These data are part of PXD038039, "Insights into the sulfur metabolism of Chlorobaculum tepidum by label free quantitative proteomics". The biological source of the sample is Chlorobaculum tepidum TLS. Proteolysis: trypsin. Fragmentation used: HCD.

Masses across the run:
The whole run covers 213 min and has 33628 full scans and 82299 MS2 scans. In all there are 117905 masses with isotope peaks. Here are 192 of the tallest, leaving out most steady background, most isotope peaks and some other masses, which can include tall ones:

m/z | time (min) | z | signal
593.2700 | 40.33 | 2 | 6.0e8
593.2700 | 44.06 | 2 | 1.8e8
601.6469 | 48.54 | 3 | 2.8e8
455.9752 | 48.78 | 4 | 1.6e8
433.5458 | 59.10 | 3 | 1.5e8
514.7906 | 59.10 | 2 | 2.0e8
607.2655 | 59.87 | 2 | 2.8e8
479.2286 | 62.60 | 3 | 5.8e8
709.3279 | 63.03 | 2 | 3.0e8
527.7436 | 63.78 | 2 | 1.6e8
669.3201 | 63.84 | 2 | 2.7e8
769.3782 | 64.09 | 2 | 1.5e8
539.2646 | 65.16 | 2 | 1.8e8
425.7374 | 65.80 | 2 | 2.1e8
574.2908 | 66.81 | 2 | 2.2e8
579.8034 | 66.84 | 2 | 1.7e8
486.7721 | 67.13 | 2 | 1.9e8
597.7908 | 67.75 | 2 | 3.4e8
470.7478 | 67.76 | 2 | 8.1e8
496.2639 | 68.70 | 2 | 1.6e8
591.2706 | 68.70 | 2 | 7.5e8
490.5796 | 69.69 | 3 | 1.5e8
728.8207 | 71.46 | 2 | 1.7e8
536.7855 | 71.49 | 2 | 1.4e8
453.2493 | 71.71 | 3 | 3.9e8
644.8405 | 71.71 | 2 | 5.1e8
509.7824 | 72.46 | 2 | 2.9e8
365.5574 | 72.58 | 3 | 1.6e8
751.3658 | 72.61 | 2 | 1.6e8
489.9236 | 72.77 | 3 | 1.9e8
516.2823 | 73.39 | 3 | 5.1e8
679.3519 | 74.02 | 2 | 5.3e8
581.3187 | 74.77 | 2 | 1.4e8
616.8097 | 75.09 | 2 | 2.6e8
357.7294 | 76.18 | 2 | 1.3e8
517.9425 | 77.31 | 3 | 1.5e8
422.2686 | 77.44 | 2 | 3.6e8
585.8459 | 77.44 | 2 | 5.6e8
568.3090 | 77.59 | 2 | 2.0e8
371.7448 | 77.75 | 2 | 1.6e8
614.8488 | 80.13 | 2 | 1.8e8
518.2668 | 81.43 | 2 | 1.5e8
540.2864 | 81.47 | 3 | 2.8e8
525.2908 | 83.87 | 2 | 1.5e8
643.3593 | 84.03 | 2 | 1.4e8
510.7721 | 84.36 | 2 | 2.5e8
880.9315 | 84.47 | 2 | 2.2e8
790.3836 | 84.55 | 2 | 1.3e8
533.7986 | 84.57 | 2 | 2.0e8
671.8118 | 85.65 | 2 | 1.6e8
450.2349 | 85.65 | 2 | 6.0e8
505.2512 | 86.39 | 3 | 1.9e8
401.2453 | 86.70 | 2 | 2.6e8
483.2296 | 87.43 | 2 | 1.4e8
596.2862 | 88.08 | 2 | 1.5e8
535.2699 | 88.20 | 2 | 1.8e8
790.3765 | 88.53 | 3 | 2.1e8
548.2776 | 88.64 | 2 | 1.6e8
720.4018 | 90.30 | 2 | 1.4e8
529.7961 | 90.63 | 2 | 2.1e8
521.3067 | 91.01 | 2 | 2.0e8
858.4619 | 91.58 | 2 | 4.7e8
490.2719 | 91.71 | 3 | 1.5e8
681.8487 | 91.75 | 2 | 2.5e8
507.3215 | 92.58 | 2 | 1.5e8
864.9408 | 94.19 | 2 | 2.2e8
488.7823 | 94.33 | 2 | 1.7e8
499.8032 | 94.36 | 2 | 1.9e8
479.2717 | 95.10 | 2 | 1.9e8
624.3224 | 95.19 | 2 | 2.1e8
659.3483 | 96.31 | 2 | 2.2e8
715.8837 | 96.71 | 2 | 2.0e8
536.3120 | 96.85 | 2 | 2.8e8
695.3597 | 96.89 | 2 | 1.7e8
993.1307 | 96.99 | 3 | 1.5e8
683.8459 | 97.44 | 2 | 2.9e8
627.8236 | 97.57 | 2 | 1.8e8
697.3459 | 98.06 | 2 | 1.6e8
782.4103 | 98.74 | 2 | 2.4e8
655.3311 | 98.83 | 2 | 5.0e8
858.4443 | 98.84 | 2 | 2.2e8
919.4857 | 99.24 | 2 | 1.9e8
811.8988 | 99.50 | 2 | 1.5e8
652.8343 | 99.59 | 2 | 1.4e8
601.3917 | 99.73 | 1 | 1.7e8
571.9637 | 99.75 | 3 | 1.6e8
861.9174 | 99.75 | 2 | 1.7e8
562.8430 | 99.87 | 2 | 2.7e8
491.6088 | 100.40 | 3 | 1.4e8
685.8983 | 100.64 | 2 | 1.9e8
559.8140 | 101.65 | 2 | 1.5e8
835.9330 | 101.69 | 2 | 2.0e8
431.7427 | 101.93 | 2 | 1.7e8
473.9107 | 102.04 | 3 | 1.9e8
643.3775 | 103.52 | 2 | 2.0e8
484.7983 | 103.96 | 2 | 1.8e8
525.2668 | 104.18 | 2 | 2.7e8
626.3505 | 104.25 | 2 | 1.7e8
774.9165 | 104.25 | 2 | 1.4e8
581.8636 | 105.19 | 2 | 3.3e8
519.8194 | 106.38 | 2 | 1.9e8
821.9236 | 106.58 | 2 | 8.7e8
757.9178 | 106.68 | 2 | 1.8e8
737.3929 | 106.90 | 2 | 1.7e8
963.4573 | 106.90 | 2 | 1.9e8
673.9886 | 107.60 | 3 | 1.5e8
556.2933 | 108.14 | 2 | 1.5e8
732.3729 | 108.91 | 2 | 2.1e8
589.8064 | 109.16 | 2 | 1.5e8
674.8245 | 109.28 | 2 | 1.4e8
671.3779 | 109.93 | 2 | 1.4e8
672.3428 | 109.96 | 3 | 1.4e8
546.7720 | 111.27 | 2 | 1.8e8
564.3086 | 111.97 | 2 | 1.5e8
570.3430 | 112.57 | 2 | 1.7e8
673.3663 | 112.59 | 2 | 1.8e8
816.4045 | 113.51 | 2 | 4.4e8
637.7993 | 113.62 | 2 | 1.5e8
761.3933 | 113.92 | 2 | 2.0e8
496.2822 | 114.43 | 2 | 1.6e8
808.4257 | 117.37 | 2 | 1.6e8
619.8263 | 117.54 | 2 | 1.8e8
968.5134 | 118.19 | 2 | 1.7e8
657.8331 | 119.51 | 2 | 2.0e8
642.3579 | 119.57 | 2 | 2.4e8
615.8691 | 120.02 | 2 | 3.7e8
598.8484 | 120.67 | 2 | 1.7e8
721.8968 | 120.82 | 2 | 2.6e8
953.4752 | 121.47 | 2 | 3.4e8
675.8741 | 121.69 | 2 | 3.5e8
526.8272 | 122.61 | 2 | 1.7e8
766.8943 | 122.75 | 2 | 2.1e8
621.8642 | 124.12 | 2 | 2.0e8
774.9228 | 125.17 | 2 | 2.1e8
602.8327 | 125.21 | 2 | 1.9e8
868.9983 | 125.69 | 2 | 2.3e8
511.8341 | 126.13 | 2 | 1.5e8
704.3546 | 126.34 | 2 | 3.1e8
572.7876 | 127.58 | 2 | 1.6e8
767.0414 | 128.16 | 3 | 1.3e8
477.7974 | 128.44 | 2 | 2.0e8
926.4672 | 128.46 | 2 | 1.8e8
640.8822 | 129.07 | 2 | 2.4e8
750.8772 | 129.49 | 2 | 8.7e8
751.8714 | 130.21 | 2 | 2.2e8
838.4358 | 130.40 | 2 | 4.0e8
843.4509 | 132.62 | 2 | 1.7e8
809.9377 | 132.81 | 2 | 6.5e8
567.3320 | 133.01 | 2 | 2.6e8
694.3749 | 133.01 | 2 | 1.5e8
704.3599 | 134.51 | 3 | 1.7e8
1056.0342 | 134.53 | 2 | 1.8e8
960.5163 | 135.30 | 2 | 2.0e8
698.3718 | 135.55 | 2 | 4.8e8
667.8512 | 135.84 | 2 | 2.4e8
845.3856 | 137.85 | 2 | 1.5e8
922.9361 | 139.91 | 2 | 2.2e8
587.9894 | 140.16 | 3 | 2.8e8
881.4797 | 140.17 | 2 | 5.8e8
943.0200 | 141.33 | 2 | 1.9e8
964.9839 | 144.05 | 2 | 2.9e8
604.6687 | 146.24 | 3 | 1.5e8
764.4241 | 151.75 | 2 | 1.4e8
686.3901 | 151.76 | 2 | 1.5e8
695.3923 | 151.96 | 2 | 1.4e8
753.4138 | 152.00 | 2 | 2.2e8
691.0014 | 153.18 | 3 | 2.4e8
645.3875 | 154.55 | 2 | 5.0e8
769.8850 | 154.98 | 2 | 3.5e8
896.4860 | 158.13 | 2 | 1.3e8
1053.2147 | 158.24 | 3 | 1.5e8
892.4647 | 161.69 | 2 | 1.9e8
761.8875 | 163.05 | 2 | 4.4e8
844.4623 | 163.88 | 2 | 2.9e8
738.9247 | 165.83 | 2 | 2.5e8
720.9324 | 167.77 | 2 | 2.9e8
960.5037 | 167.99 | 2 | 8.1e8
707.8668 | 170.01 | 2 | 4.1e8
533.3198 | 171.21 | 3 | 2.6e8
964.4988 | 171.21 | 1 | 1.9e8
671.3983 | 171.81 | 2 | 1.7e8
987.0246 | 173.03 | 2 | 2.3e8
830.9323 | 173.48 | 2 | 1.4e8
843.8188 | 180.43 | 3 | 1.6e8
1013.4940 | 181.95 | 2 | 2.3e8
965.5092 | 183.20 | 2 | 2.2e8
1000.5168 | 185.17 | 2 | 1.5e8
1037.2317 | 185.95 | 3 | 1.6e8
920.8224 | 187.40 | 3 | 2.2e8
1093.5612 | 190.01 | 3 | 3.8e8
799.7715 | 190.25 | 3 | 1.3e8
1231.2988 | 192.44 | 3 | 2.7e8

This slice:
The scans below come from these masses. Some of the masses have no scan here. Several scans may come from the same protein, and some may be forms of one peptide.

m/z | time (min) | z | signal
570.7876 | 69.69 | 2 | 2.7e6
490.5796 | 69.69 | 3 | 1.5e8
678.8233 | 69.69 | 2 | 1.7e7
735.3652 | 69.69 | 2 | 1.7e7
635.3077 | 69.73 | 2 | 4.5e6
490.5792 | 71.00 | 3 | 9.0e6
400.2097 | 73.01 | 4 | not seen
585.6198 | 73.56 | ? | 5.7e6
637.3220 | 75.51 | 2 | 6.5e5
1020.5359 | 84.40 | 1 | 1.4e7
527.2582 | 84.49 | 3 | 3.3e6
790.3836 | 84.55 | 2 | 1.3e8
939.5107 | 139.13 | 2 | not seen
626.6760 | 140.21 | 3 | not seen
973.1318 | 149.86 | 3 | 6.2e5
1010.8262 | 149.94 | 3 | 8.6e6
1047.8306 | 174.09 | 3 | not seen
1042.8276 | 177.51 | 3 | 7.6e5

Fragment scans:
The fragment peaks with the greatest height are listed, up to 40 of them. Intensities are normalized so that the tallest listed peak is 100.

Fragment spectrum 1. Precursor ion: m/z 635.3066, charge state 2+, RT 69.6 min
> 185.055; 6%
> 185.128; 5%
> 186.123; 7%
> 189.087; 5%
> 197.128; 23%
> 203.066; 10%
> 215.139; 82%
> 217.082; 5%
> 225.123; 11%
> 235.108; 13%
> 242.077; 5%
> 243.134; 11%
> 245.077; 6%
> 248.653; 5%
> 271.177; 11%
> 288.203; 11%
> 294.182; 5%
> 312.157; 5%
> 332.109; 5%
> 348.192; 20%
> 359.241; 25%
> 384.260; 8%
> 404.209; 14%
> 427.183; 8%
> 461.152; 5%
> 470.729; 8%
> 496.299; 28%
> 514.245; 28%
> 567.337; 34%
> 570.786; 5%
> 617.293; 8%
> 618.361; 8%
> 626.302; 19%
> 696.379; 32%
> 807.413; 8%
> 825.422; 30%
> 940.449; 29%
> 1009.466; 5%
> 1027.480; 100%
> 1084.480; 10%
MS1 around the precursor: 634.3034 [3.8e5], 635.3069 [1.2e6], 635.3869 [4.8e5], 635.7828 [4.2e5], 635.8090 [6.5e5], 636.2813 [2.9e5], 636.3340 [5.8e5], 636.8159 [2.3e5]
What it could be:
#1 ELSDEEAHAIR - 0.99
Interpreted peaks: int(SD-18) = 185.06, int(AI) = 185.13, int(SD) = 203.07, a2 = 215.14, int(DE-28) = 217.08, b2-18 = 225.12, b2 = 243.13, int(DE) = 245.08, y2-17 = 271.18, y2 = 288.20, b3-18 = 312.16, int(SDE) = 332.11, y3 = 359.24, y7-18^2+ = 404.21, b4-18 = 427.18, int(SDEE) = 461.15, y8^2+ = 470.73, y4 = 496.30, y9^2+ = 514.25, y5 = 567.34, y10^2+ = 570.79, prec-18^2+ = 626.30, y6 = 696.38, y7-18 = 807.41, y7 = 825.42, y8 = 940.45, y9-18 = 1009.47, y9 = 1027.48

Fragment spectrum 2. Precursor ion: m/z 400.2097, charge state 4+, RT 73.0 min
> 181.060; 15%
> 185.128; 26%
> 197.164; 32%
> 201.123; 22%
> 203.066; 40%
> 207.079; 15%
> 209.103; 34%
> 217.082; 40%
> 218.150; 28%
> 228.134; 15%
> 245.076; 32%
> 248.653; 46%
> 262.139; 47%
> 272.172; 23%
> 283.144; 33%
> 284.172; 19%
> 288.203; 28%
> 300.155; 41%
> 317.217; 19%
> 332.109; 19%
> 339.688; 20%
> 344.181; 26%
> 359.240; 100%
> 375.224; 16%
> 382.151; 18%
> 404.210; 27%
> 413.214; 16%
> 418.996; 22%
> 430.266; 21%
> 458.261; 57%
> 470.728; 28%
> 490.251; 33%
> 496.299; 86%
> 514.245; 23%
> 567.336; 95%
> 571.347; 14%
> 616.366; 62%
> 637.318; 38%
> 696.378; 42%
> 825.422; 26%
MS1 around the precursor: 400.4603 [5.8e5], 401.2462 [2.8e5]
Against scan 1, the neutral mass is about 328.21 Da heavier. The peaks in common include scan 1's y2, y3, y4, y5, y6, y7, y8^2+ and y9^2+. Moved by the same mass: scan 1's b2 to 571.35 (b5 here).
What it could be:
#1 KISELSDEEAHAIR - 0.99
Interpreted peaks: int(AI) = 185.13, int(IS) = 201.12, int(SD) = 203.07, int(AH) = 209.10, int(SE) = 217.08, int(DE) = 245.08, y4^2+ = 248.65, y5^2+ = 284.17, y2 = 288.20, int(SDE) = 332.11, y6-18^2+ = 339.69, y3 = 359.24, y7-18^2+ = 404.21, y7^2+ = 413.21, a4 = 430.27, b4 = 458.26, y8^2+ = 470.73, y4 = 496.30, y9^2+ = 514.25, y5 = 567.34, b5 = 571.35, y6 = 696.38, y7 = 825.42

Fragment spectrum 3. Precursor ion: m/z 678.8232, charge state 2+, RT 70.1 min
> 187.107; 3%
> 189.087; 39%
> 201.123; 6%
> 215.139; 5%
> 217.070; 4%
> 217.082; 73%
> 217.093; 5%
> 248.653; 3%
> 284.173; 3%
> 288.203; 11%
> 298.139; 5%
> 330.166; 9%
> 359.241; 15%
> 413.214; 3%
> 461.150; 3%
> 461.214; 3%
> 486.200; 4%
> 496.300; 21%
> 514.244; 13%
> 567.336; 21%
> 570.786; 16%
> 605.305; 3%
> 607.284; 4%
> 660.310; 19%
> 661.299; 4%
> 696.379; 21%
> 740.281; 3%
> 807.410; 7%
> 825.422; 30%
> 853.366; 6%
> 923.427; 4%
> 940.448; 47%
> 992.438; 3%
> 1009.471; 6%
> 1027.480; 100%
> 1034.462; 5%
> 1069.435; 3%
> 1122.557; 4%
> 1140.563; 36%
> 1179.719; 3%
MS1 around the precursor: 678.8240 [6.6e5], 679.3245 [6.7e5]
Against scan 1, this peptide measures about 87.03 Da heavier. Shared peaks include scan 1's y4, y5, y6, y7, y8, y9, y9^2+ and y10^2+. Moved by the same mass: scan 1's b2 to 330.17 (b3 here).
What it could be:
#1 SELSDEEAHAIR - 0.99
Interpreted peaks: a2 = 189.09, int(LS) = 201.12, b2 = 217.08, y2 = 288.20, b3 = 330.17, y3 = 359.24, y7^2+ = 413.21, int(SDEE) = 461.15, y4 = 496.30, y9^2+ = 514.24, y5 = 567.34, y10^2+ = 570.79, y6 = 696.38, y7-18 = 807.41, y7 = 825.42, y8-17 = 923.43, y8 = 940.45, y9-18 = 1009.47, y9 = 1027.48, b10 = 1069.44, y10-18 = 1122.56, y10 = 1140.56

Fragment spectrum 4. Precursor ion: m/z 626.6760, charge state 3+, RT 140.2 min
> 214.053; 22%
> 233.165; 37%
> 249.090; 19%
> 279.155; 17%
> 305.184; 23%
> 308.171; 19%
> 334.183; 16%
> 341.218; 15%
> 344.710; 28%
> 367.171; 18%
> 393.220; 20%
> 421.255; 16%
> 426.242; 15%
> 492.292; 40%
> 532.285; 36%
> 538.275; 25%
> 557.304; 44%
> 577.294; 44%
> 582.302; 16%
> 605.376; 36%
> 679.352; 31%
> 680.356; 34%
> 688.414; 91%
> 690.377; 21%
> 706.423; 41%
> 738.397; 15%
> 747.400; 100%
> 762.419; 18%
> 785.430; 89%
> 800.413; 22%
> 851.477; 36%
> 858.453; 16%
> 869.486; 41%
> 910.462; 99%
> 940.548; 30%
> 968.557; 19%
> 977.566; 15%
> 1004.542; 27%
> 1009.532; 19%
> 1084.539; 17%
What it could be:
#1 HAVIALTYVYGIGNTSAK - 0.99
Interpreted peaks: y3 = 305.18, b3 = 308.17, b7-18^2+ = 344.71, b4 = 421.26, b8-18^2+ = 426.24, b5 = 492.29, b10-18^2+ = 557.30, y6 = 577.29, b6 = 605.38, b7-18 = 688.41, y7 = 690.38, b7 = 706.42, y8 = 747.40, b8-18 = 851.48, b8 = 869.49, y9 = 910.46, b9 = 968.56, y10 = 1009.53

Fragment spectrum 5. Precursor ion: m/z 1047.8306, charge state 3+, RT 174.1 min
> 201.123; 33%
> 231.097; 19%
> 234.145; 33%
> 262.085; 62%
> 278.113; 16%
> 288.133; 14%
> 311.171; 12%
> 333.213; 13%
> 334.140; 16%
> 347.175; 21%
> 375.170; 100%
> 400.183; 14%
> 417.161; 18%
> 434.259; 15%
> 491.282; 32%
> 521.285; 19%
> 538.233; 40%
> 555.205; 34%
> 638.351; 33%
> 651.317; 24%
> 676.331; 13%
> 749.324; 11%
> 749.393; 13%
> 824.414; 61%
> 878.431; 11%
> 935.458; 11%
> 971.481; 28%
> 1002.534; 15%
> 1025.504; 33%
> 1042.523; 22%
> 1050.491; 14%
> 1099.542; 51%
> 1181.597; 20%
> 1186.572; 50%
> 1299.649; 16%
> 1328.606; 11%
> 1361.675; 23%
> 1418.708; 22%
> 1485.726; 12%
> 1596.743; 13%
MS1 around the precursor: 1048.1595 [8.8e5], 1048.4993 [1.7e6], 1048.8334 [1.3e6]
What it could be:
#1 M(ox)NIYIGNLDYNVTEADLSGAFGEFGTVSK - 0.99
Interpreted peaks: int(VT) = 201.12, int(TE) = 231.10, y2 = 234.15, b2 = 262.09, int(YN) = 278.11, b3-64 = 311.17, y3 = 333.21, int(FGE) = 334.14, a3 = 347.18, b3 = 375.17, int(GNLD) = 400.18, int(TEAD) = 417.16, y4 = 434.26, y5 = 491.28, b4 = 538.23, y6 = 638.35, b5 = 651.32, y8 = 824.41, b8 = 935.46, y9 = 971.48, y10 = 1042.52, b9 = 1050.49, y11 = 1099.54, y12 = 1186.57, y13 = 1299.65, y15 = 1485.73, y16-18 = 1596.74

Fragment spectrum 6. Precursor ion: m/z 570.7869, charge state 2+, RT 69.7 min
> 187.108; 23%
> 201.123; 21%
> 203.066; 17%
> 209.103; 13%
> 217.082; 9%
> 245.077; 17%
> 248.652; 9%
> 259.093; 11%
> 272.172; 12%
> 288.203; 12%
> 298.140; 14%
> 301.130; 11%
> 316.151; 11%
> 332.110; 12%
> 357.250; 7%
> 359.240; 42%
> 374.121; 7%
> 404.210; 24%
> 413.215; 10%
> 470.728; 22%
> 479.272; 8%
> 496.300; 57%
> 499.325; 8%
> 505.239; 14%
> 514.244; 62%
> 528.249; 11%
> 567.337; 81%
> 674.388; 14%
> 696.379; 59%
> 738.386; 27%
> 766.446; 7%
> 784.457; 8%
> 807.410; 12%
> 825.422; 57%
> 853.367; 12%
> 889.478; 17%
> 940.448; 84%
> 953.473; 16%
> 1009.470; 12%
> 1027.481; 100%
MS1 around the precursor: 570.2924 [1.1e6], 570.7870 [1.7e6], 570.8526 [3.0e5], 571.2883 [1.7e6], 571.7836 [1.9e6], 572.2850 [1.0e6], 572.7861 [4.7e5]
Against scan 1, the neutral mass is about 129.04 Da lighter. The peaks in common include scan 1's y4, y5, y6, y7, y8, y8^2+, y9 and y9^2+.
What it could be:
#1 LSDEEAHAIR - 0.99
Interpreted peaks: b2 = 201.12, int(SD) = 203.07, int(AH) = 209.10, int(DE-28) = 217.08, int(DE) = 245.08, int(EE) = 259.09, y2 = 288.20, b3-18 = 298.14, b3 = 316.15, int(SDE) = 332.11, y3 = 359.24, int(DEE) = 374.12, y7-18^2+ = 404.21, y7^2+ = 413.22, y8^2+ = 470.73, y4-17 = 479.27, y4 = 496.30, y9-18^2+ = 505.24, y9^2+ = 514.24, y5 = 567.34, y6 = 696.38, y7-18 = 807.41, y7 = 825.42, b8 = 853.37, y8 = 940.45, y9-18 = 1009.47, y9 = 1027.48

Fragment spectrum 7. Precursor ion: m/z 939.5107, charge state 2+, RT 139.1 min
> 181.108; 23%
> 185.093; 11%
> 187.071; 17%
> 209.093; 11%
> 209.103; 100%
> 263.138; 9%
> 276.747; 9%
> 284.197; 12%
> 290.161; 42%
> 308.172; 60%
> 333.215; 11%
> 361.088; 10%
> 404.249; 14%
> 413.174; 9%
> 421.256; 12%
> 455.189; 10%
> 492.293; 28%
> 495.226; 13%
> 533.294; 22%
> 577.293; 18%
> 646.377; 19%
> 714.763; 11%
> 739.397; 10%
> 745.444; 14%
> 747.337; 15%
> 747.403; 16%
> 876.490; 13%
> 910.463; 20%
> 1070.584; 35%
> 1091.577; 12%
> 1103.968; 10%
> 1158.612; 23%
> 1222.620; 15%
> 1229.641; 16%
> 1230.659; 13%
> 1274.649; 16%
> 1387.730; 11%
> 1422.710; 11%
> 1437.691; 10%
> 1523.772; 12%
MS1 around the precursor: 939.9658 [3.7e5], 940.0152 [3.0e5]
Same neutral mass as scan 4, in a different charge state. Recurring here: that scan's b3, b4, b5, y6, y8 and y9.
What it could be:
#1 HAVIALTYVYGIGNTSAK - 0.90
Interpreted peaks: a2 = 181.11, b2 = 209.10, int(YV) = 263.14, int(AVI) = 284.20, b3-18 = 290.16, b3 = 308.17, b4 = 421.26, b5 = 492.29, y6 = 577.29, y8 = 747.40, y9 = 910.46

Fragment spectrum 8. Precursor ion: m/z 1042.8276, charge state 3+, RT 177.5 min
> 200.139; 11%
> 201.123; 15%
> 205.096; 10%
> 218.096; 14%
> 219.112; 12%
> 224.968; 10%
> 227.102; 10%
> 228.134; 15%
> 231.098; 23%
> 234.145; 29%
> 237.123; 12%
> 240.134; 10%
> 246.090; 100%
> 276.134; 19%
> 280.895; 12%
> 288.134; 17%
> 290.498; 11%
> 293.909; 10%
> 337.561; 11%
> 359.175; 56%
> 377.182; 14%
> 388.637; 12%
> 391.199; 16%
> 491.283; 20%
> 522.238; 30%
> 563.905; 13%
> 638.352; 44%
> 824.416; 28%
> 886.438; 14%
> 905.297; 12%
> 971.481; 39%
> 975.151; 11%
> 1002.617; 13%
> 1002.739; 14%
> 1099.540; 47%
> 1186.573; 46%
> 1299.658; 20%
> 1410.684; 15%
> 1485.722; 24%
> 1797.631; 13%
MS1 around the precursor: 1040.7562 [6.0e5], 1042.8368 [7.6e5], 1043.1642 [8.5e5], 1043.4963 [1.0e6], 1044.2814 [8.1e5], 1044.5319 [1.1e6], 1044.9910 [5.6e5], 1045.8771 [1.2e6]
What it could be:
#1 MNIYIGNLDYNVTEADLSGAFGEFGTVSK as its M+1 isotope - 0.60
#2 MNIYIGNLDYN(deam)VTEADLSGAFGEFGTVSK - 0.15
#3 MNIYIGN(deam)LDYNVTEADLSGAFGEFGTVSK - 0.15
The 1 Da shift has two readings: isotope or deamidation.
Interpreted peaks (best match): int(NI-28) = 200.14, int(VT) = 201.12, int(FG) = 205.10, a2 = 218.10, int(AF) = 219.11, int(NI) = 228.13, int(TE) = 231.10, y2 = 234.15, b2 = 246.09, int(GAF) = 276.13, b3 = 359.18, int(YNV) = 377.18, int(NIY) = 391.20, y5 = 491.28, b4 = 522.24, y6 = 638.35, y8 = 824.42, y9 = 971.48, y11 = 1099.54, y12 = 1186.57, y13 = 1299.66, b12 = 1410.68, y15 = 1485.72

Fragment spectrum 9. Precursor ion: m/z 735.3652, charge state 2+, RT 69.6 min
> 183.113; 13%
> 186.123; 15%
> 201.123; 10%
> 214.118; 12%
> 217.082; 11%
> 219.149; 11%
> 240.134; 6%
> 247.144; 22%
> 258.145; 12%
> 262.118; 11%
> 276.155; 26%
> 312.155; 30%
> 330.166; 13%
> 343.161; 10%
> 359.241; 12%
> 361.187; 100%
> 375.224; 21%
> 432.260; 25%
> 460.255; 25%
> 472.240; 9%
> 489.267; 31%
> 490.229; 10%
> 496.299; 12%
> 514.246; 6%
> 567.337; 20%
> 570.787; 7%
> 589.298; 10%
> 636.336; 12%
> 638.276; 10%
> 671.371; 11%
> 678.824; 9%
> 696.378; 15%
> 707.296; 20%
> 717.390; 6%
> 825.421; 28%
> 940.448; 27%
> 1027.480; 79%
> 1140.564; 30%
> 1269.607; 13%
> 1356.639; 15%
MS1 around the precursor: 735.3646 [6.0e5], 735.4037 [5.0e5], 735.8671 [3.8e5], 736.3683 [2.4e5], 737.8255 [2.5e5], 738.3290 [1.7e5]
Against scan 3, this peptide measures about 113.08 Da heavier. The two peak together, so the shorter may have broken off the longer in the ion source. Shared peaks include scan 3's y5, y6, y7, y8, y9, y9^2+, y10 and y10^2+. Shifted by that mass: scan 3's b2 to 330.17 (b3 here).
What it could be:
#1 ISELSDEEAHAIR - 0.99
Interpreted peaks: b2-18 = 183.11, b2 = 201.12, int(SE) = 217.08, b3-18 = 312.16, b3 = 330.17, y3 = 359.24, y4 = 496.30, y9^2+ = 514.25, y5 = 567.34, y10^2+ = 570.79, y12^2+ = 678.82, y6 = 696.38, y7 = 825.42, y8 = 940.45, y9 = 1027.48, y10 = 1140.56, y11 = 1269.61, y12 = 1356.64

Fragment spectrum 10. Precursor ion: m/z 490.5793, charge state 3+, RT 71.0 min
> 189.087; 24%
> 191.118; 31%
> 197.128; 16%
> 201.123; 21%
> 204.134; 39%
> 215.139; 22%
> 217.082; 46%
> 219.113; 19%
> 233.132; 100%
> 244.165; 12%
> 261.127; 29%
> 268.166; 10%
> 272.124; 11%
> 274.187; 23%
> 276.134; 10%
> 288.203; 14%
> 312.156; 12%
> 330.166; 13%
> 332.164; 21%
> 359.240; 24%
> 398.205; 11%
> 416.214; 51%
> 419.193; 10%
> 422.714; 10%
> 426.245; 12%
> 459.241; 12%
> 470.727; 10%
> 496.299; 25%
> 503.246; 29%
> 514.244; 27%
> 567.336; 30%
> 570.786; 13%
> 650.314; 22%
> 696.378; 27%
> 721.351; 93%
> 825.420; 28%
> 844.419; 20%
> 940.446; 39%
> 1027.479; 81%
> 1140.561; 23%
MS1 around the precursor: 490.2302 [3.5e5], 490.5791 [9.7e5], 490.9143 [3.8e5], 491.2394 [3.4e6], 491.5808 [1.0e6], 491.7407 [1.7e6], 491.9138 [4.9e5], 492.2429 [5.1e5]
Same neutral mass as scan 9, in a different charge state. The peaks in common include that scan's y5, y6, y7, y8, y9, y9^2+, y10 and y10^2+.
What it could be:
#1 ISELSDEEAHAIR - 0.99
Interpreted peaks: b2 = 201.12, y2 = 288.20, b3-18 = 312.16, b3 = 330.17, y3 = 359.24, y8^2+ = 470.73, y4 = 496.30, y9^2+ = 514.24, y5 = 567.34, y10^2+ = 570.79, y6 = 696.38, y7 = 825.42, y8 = 940.45, y9 = 1027.48, y10 = 1140.56
Probable second peptide in the scan: M(ox)IAFSPDGK [z=2] - y2 = 204.13, b2 = 261.13, b3 = 332.16, y4 = 416.21, y5 = 503.25, y6 = 650.31, y7 = 721.35

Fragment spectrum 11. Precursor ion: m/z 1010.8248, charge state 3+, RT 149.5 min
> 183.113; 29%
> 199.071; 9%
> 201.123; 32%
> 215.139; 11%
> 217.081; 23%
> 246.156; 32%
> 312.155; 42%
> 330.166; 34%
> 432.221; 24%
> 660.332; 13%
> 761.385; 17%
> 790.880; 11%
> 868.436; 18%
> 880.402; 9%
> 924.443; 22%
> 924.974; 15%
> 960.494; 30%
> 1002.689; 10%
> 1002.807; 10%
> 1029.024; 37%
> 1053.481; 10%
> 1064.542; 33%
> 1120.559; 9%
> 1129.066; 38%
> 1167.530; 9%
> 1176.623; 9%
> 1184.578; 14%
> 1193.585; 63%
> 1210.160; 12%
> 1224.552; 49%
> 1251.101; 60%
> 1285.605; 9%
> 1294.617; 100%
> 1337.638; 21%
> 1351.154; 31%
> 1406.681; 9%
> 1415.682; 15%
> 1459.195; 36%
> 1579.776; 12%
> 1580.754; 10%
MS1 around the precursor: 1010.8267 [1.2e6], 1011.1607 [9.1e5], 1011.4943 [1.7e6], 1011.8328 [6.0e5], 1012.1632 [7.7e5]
Relative to scan 10, the neutral mass is about 1560.74 Da heavier. The peaks in common include scan 10's b2 and b3. Shifted by that mass, divided by the ion's charge: scan 10's y8^2+ to 1251.10 (y22^2+ here), y9^2+ to 1294.62 (y23^2+ here), y10^2+ to 1351.15 (y24^2+ here).
What it could be:
#1 ISELSDEEAHAIREIIGNEYTVEGEAR - 0.99
Interpreted peaks: b2-18 = 183.11, int(SE-18) = 199.07, b2 = 201.12, int(SE) = 217.08, y2 = 246.16, b3-18 = 312.16, b3 = 330.17, y4 = 432.22, y6 = 660.33, y7 = 761.39, b14^2+ = 790.88, y15^2+ = 868.44, y8 = 924.44, y16^2+ = 924.97, y17^2+ = 960.49, y18^2+ = 1029.02, y9 = 1053.48, y19^2+ = 1064.54, y20-17^2+ = 1120.56, y20^2+ = 1129.07, y10 = 1167.53, y21-18^2+ = 1184.58, y21^2+ = 1193.59, y11 = 1224.55, y22^2+ = 1251.10, y23-18^2+ = 1285.61, y23^2+ = 1294.62, y12 = 1337.64, y24^2+ = 1351.15, y25-18^2+ = 1406.68, y25^2+ = 1415.68, y26^2+ = 1459.20, y14 = 1579.78, b14 = 1580.75

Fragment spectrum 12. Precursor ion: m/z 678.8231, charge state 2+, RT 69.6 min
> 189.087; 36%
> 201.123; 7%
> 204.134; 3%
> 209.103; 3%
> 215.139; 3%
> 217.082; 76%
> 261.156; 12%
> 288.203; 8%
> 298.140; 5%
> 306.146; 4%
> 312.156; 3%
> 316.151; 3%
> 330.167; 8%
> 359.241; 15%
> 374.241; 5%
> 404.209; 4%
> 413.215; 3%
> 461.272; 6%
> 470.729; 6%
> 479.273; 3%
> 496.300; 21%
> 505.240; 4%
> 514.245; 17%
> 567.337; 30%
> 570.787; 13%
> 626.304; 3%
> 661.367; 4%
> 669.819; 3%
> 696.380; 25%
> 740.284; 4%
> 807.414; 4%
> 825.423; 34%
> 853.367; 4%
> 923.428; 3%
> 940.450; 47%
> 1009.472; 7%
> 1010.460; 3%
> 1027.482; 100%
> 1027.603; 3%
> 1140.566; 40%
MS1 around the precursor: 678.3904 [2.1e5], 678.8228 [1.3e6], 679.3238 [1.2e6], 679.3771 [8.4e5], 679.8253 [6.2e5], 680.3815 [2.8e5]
The same precursor as scan 3. The peaks in common include scan 3's y6, y7, y7^2+, y8, y9, y9^2+, y10 and y10^2+.
What it could be:
#1 SELSDEEAHAIR - 0.99
Interpreted peaks: a2 = 189.09, int(LS) = 201.12, int(AH) = 209.10, b2 = 217.08, y2 = 288.20, int(LSD-18) = 298.14, b3-18 = 312.16, int(LSD) = 316.15, b3 = 330.17, y3 = 359.24, y7-18^2+ = 404.21, y7^2+ = 413.22, y8^2+ = 470.73, y4-17 = 479.27, y4 = 496.30, y9-18^2+ = 505.24, y9^2+ = 514.25, y5 = 567.34, y10^2+ = 570.79, y11-18^2+ = 626.30, prec-18^2+ = 669.82, y6 = 696.38, y7-18 = 807.41, y7 = 825.42, y8-17 = 923.43, y8 = 940.45, y9-18 = 1009.47, y9-17 = 1010.46, y9 = 1027.48, y10 = 1140.57

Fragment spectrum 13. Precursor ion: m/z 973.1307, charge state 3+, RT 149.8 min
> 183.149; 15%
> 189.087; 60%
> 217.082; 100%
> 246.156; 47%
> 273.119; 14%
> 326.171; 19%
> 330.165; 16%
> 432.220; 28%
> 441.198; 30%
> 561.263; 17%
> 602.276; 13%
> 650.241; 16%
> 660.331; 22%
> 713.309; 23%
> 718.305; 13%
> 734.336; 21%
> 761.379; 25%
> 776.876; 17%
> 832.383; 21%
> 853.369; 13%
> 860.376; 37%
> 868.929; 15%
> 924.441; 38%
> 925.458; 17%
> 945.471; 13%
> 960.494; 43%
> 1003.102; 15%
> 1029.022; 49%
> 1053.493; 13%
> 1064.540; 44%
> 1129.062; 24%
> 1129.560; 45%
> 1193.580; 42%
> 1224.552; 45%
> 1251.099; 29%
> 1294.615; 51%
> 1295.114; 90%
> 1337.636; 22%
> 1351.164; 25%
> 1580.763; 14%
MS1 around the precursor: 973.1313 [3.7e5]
Relative to scan 11, this peptide measures about 113.08 Da lighter. Recurring here: that scan's y17^2+, y18^2+, y19^2+, y20^2+, y21^2+, y22^2+, y23^2+ and y24^2+. Moved by the same mass, divided by the ion's charge: scan 11's b3 to 217.08 (b2 here), b14^2+ to 734.34 (b13^2+ here).
What it could be:
#1 SELSDEEAHAIREIIGNEYTVEGEAR - 0.99
Interpreted peaks: a2 = 189.09, b2 = 217.08, y2 = 246.16, b3 = 330.17, y4 = 432.22, y5 = 561.26, y6 = 660.33, b13^2+ = 734.34, y7 = 761.38, y8 = 924.44, y17^2+ = 960.49, y18^2+ = 1029.02, y9 = 1053.49, y19^2+ = 1064.54, y20^2+ = 1129.06, y20^2+ M+1 = 1129.56, y21^2+ = 1193.58, y11 = 1224.55, y22^2+ = 1251.10, y23^2+ = 1294.62, y23^2+ M+1 = 1295.11, y12 = 1337.64, y24^2+ = 1351.16, b14 = 1580.76

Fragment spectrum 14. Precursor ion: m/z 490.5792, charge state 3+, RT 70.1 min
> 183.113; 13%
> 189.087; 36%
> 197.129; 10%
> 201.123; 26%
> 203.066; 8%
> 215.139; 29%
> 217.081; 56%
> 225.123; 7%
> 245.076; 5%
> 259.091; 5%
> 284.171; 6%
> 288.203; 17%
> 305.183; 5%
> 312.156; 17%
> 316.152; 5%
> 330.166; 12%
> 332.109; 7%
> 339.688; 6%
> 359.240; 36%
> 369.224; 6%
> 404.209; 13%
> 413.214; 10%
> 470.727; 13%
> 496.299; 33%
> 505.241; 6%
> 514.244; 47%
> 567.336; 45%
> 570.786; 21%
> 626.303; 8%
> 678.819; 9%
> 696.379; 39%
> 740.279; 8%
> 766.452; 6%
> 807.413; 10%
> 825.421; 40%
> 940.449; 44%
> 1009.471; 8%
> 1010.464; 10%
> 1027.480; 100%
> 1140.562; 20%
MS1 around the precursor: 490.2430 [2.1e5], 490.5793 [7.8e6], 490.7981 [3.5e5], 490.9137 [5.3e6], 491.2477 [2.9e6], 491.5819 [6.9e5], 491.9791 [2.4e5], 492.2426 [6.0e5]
Same neutral mass as scan 9, at another charge. The peaks in common include that scan's y6, y7, y8, y9, y9^2+, y10, y10^2+ and y12^2+.
What it could be:
#1 ISELSDEEAHAIR - 0.99
Interpreted peaks: b2-18 = 183.11, int(SE-28) = 189.09, b2 = 201.12, int(SD) = 203.07, int(SE) = 217.08, int(DE) = 245.08, int(EE) = 259.09, y5^2+ = 284.17, y2 = 288.20, b3-18 = 312.16, int(LSD) = 316.15, b3 = 330.17, int(SDE) = 332.11, y6-18^2+ = 339.69, y3 = 359.24, y7-18^2+ = 404.21, y7^2+ = 413.21, y8^2+ = 470.73, y4 = 496.30, y9-18^2+ = 505.24, y9^2+ = 514.24, y5 = 567.34, y10^2+ = 570.79, y11-18^2+ = 626.30, y12^2+ = 678.82, y6 = 696.38, y7-18 = 807.41, y7 = 825.42, y8 = 940.45, y9-18 = 1009.47, y9 = 1027.48, y10 = 1140.56

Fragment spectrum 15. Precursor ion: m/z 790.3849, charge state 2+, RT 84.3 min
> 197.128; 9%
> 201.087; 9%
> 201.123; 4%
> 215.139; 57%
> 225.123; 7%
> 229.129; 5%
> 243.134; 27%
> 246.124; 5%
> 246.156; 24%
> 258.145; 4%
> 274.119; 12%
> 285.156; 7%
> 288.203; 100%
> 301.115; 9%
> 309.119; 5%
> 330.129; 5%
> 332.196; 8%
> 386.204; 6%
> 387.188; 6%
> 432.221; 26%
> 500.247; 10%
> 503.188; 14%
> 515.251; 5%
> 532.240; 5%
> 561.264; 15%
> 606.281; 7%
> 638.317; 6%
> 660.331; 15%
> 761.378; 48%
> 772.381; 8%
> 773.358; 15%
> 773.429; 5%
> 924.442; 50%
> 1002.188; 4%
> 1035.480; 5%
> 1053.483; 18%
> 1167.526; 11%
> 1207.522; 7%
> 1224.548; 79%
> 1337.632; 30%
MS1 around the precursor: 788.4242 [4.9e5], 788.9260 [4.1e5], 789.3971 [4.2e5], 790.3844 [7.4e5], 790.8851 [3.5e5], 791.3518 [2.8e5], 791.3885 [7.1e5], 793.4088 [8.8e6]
Relative to scan 13, this peptide measures about 1337.62 Da lighter. The peaks in common include that scan's y4, y5, y6, y7, y8, y9, y11 and y12.
What it could be:
#1 EIIGNEYTVEGEAR - 0.99
Interpreted peaks: int(EA) = 201.09, int(TV) = 201.12, a2 = 215.14, b2-18 = 225.12, y2-17 = 229.13, b2 = 243.13, y2 = 246.16, int(IGN) = 285.16, int(GNE) = 301.12, int(TVEG) = 387.19, y4 = 432.22, y5 = 561.26, b6-18 = 638.32, y6 = 660.33, y7 = 761.38, y8 = 924.44, y9-18 = 1035.48, y9 = 1053.48, y10 = 1167.53, y11-17 = 1207.52, y11 = 1224.55, y12 = 1337.63

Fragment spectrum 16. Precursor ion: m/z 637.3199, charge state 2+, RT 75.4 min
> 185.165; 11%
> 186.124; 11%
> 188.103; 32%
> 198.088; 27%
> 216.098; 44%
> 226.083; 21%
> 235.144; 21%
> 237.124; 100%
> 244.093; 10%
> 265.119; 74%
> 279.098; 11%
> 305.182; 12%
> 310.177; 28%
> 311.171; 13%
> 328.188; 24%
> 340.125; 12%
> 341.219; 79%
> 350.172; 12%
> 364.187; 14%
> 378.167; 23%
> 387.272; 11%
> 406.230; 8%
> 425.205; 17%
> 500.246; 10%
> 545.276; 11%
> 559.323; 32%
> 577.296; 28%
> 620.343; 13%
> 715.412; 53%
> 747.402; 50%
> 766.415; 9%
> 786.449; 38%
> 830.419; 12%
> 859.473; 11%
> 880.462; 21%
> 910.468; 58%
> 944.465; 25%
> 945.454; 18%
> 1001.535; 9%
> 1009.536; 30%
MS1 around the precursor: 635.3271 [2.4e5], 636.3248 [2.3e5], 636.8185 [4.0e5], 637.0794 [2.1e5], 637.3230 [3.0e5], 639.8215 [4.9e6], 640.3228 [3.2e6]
Relative to scan 4, the neutral mass is about 604.38 Da lighter. Recurring here: scan 4's y3, y6, y8, y9 and y10.
What it could be:
#1 TYVYGIGNTSAK - 0.90
Interpreted peaks: a2 = 237.12, b2 = 265.12, y3 = 305.18, b3 = 364.19, y4 = 406.23, y6 = 577.30, y8 = 747.40, y9 = 910.47, y10 = 1009.54

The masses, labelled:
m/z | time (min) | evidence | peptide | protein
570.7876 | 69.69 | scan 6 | LSDEEAHAIR | rpsM
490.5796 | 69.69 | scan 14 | ISELSDEEAHAIR | rpsM
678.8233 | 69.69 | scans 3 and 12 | SELSDEEAHAIR | rpsM
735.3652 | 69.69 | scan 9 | ISELSDEEAHAIR | rpsM
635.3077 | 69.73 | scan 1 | ELSDEEAHAIR | rpsM
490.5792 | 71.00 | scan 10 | ISELSDEEAHAIR | rpsM
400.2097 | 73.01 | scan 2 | KISELSDEEAHAIR | rpsM
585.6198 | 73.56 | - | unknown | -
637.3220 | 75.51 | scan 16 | TYVYGIGNTSAK | rpsM
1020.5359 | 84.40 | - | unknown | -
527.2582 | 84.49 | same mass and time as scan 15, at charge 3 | EIIGNEYTVEGEAR | rpsM
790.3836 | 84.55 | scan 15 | EIIGNEYTVEGEAR | rpsM
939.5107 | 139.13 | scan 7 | HAVIALTYVYGIGNTSAK | rpsM
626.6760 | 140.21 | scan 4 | HAVIALTYVYGIGNTSAK | rpsM
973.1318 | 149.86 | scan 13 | SELSDEEAHAIREIIGNEYTVEGEAR | rpsM
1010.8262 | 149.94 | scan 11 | ISELSDEEAHAIREIIGNEYTVEGEAR | rpsM
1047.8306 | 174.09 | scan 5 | M(ox)NIYIGNLDYNVTEADLSGAFGEFGTVSK | RNA-binding protein (Q4W536)
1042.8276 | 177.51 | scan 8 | MNIYIGNLDYNVTEADLSGAFGEFGTVSK as its M+1 isotope (uncertain) | RNA-binding protein (Q4W536)

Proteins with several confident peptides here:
- Scans 1, 2, 3, 4, 6, 7, 9, 10, 11, 12, 13, 14, 15 and 16: 10 peptides of Small ribosomal subunit protein uS13 (rpsM, Q8KAJ5). These scans cover residues 13-30 and 43-70 of its 125 residues.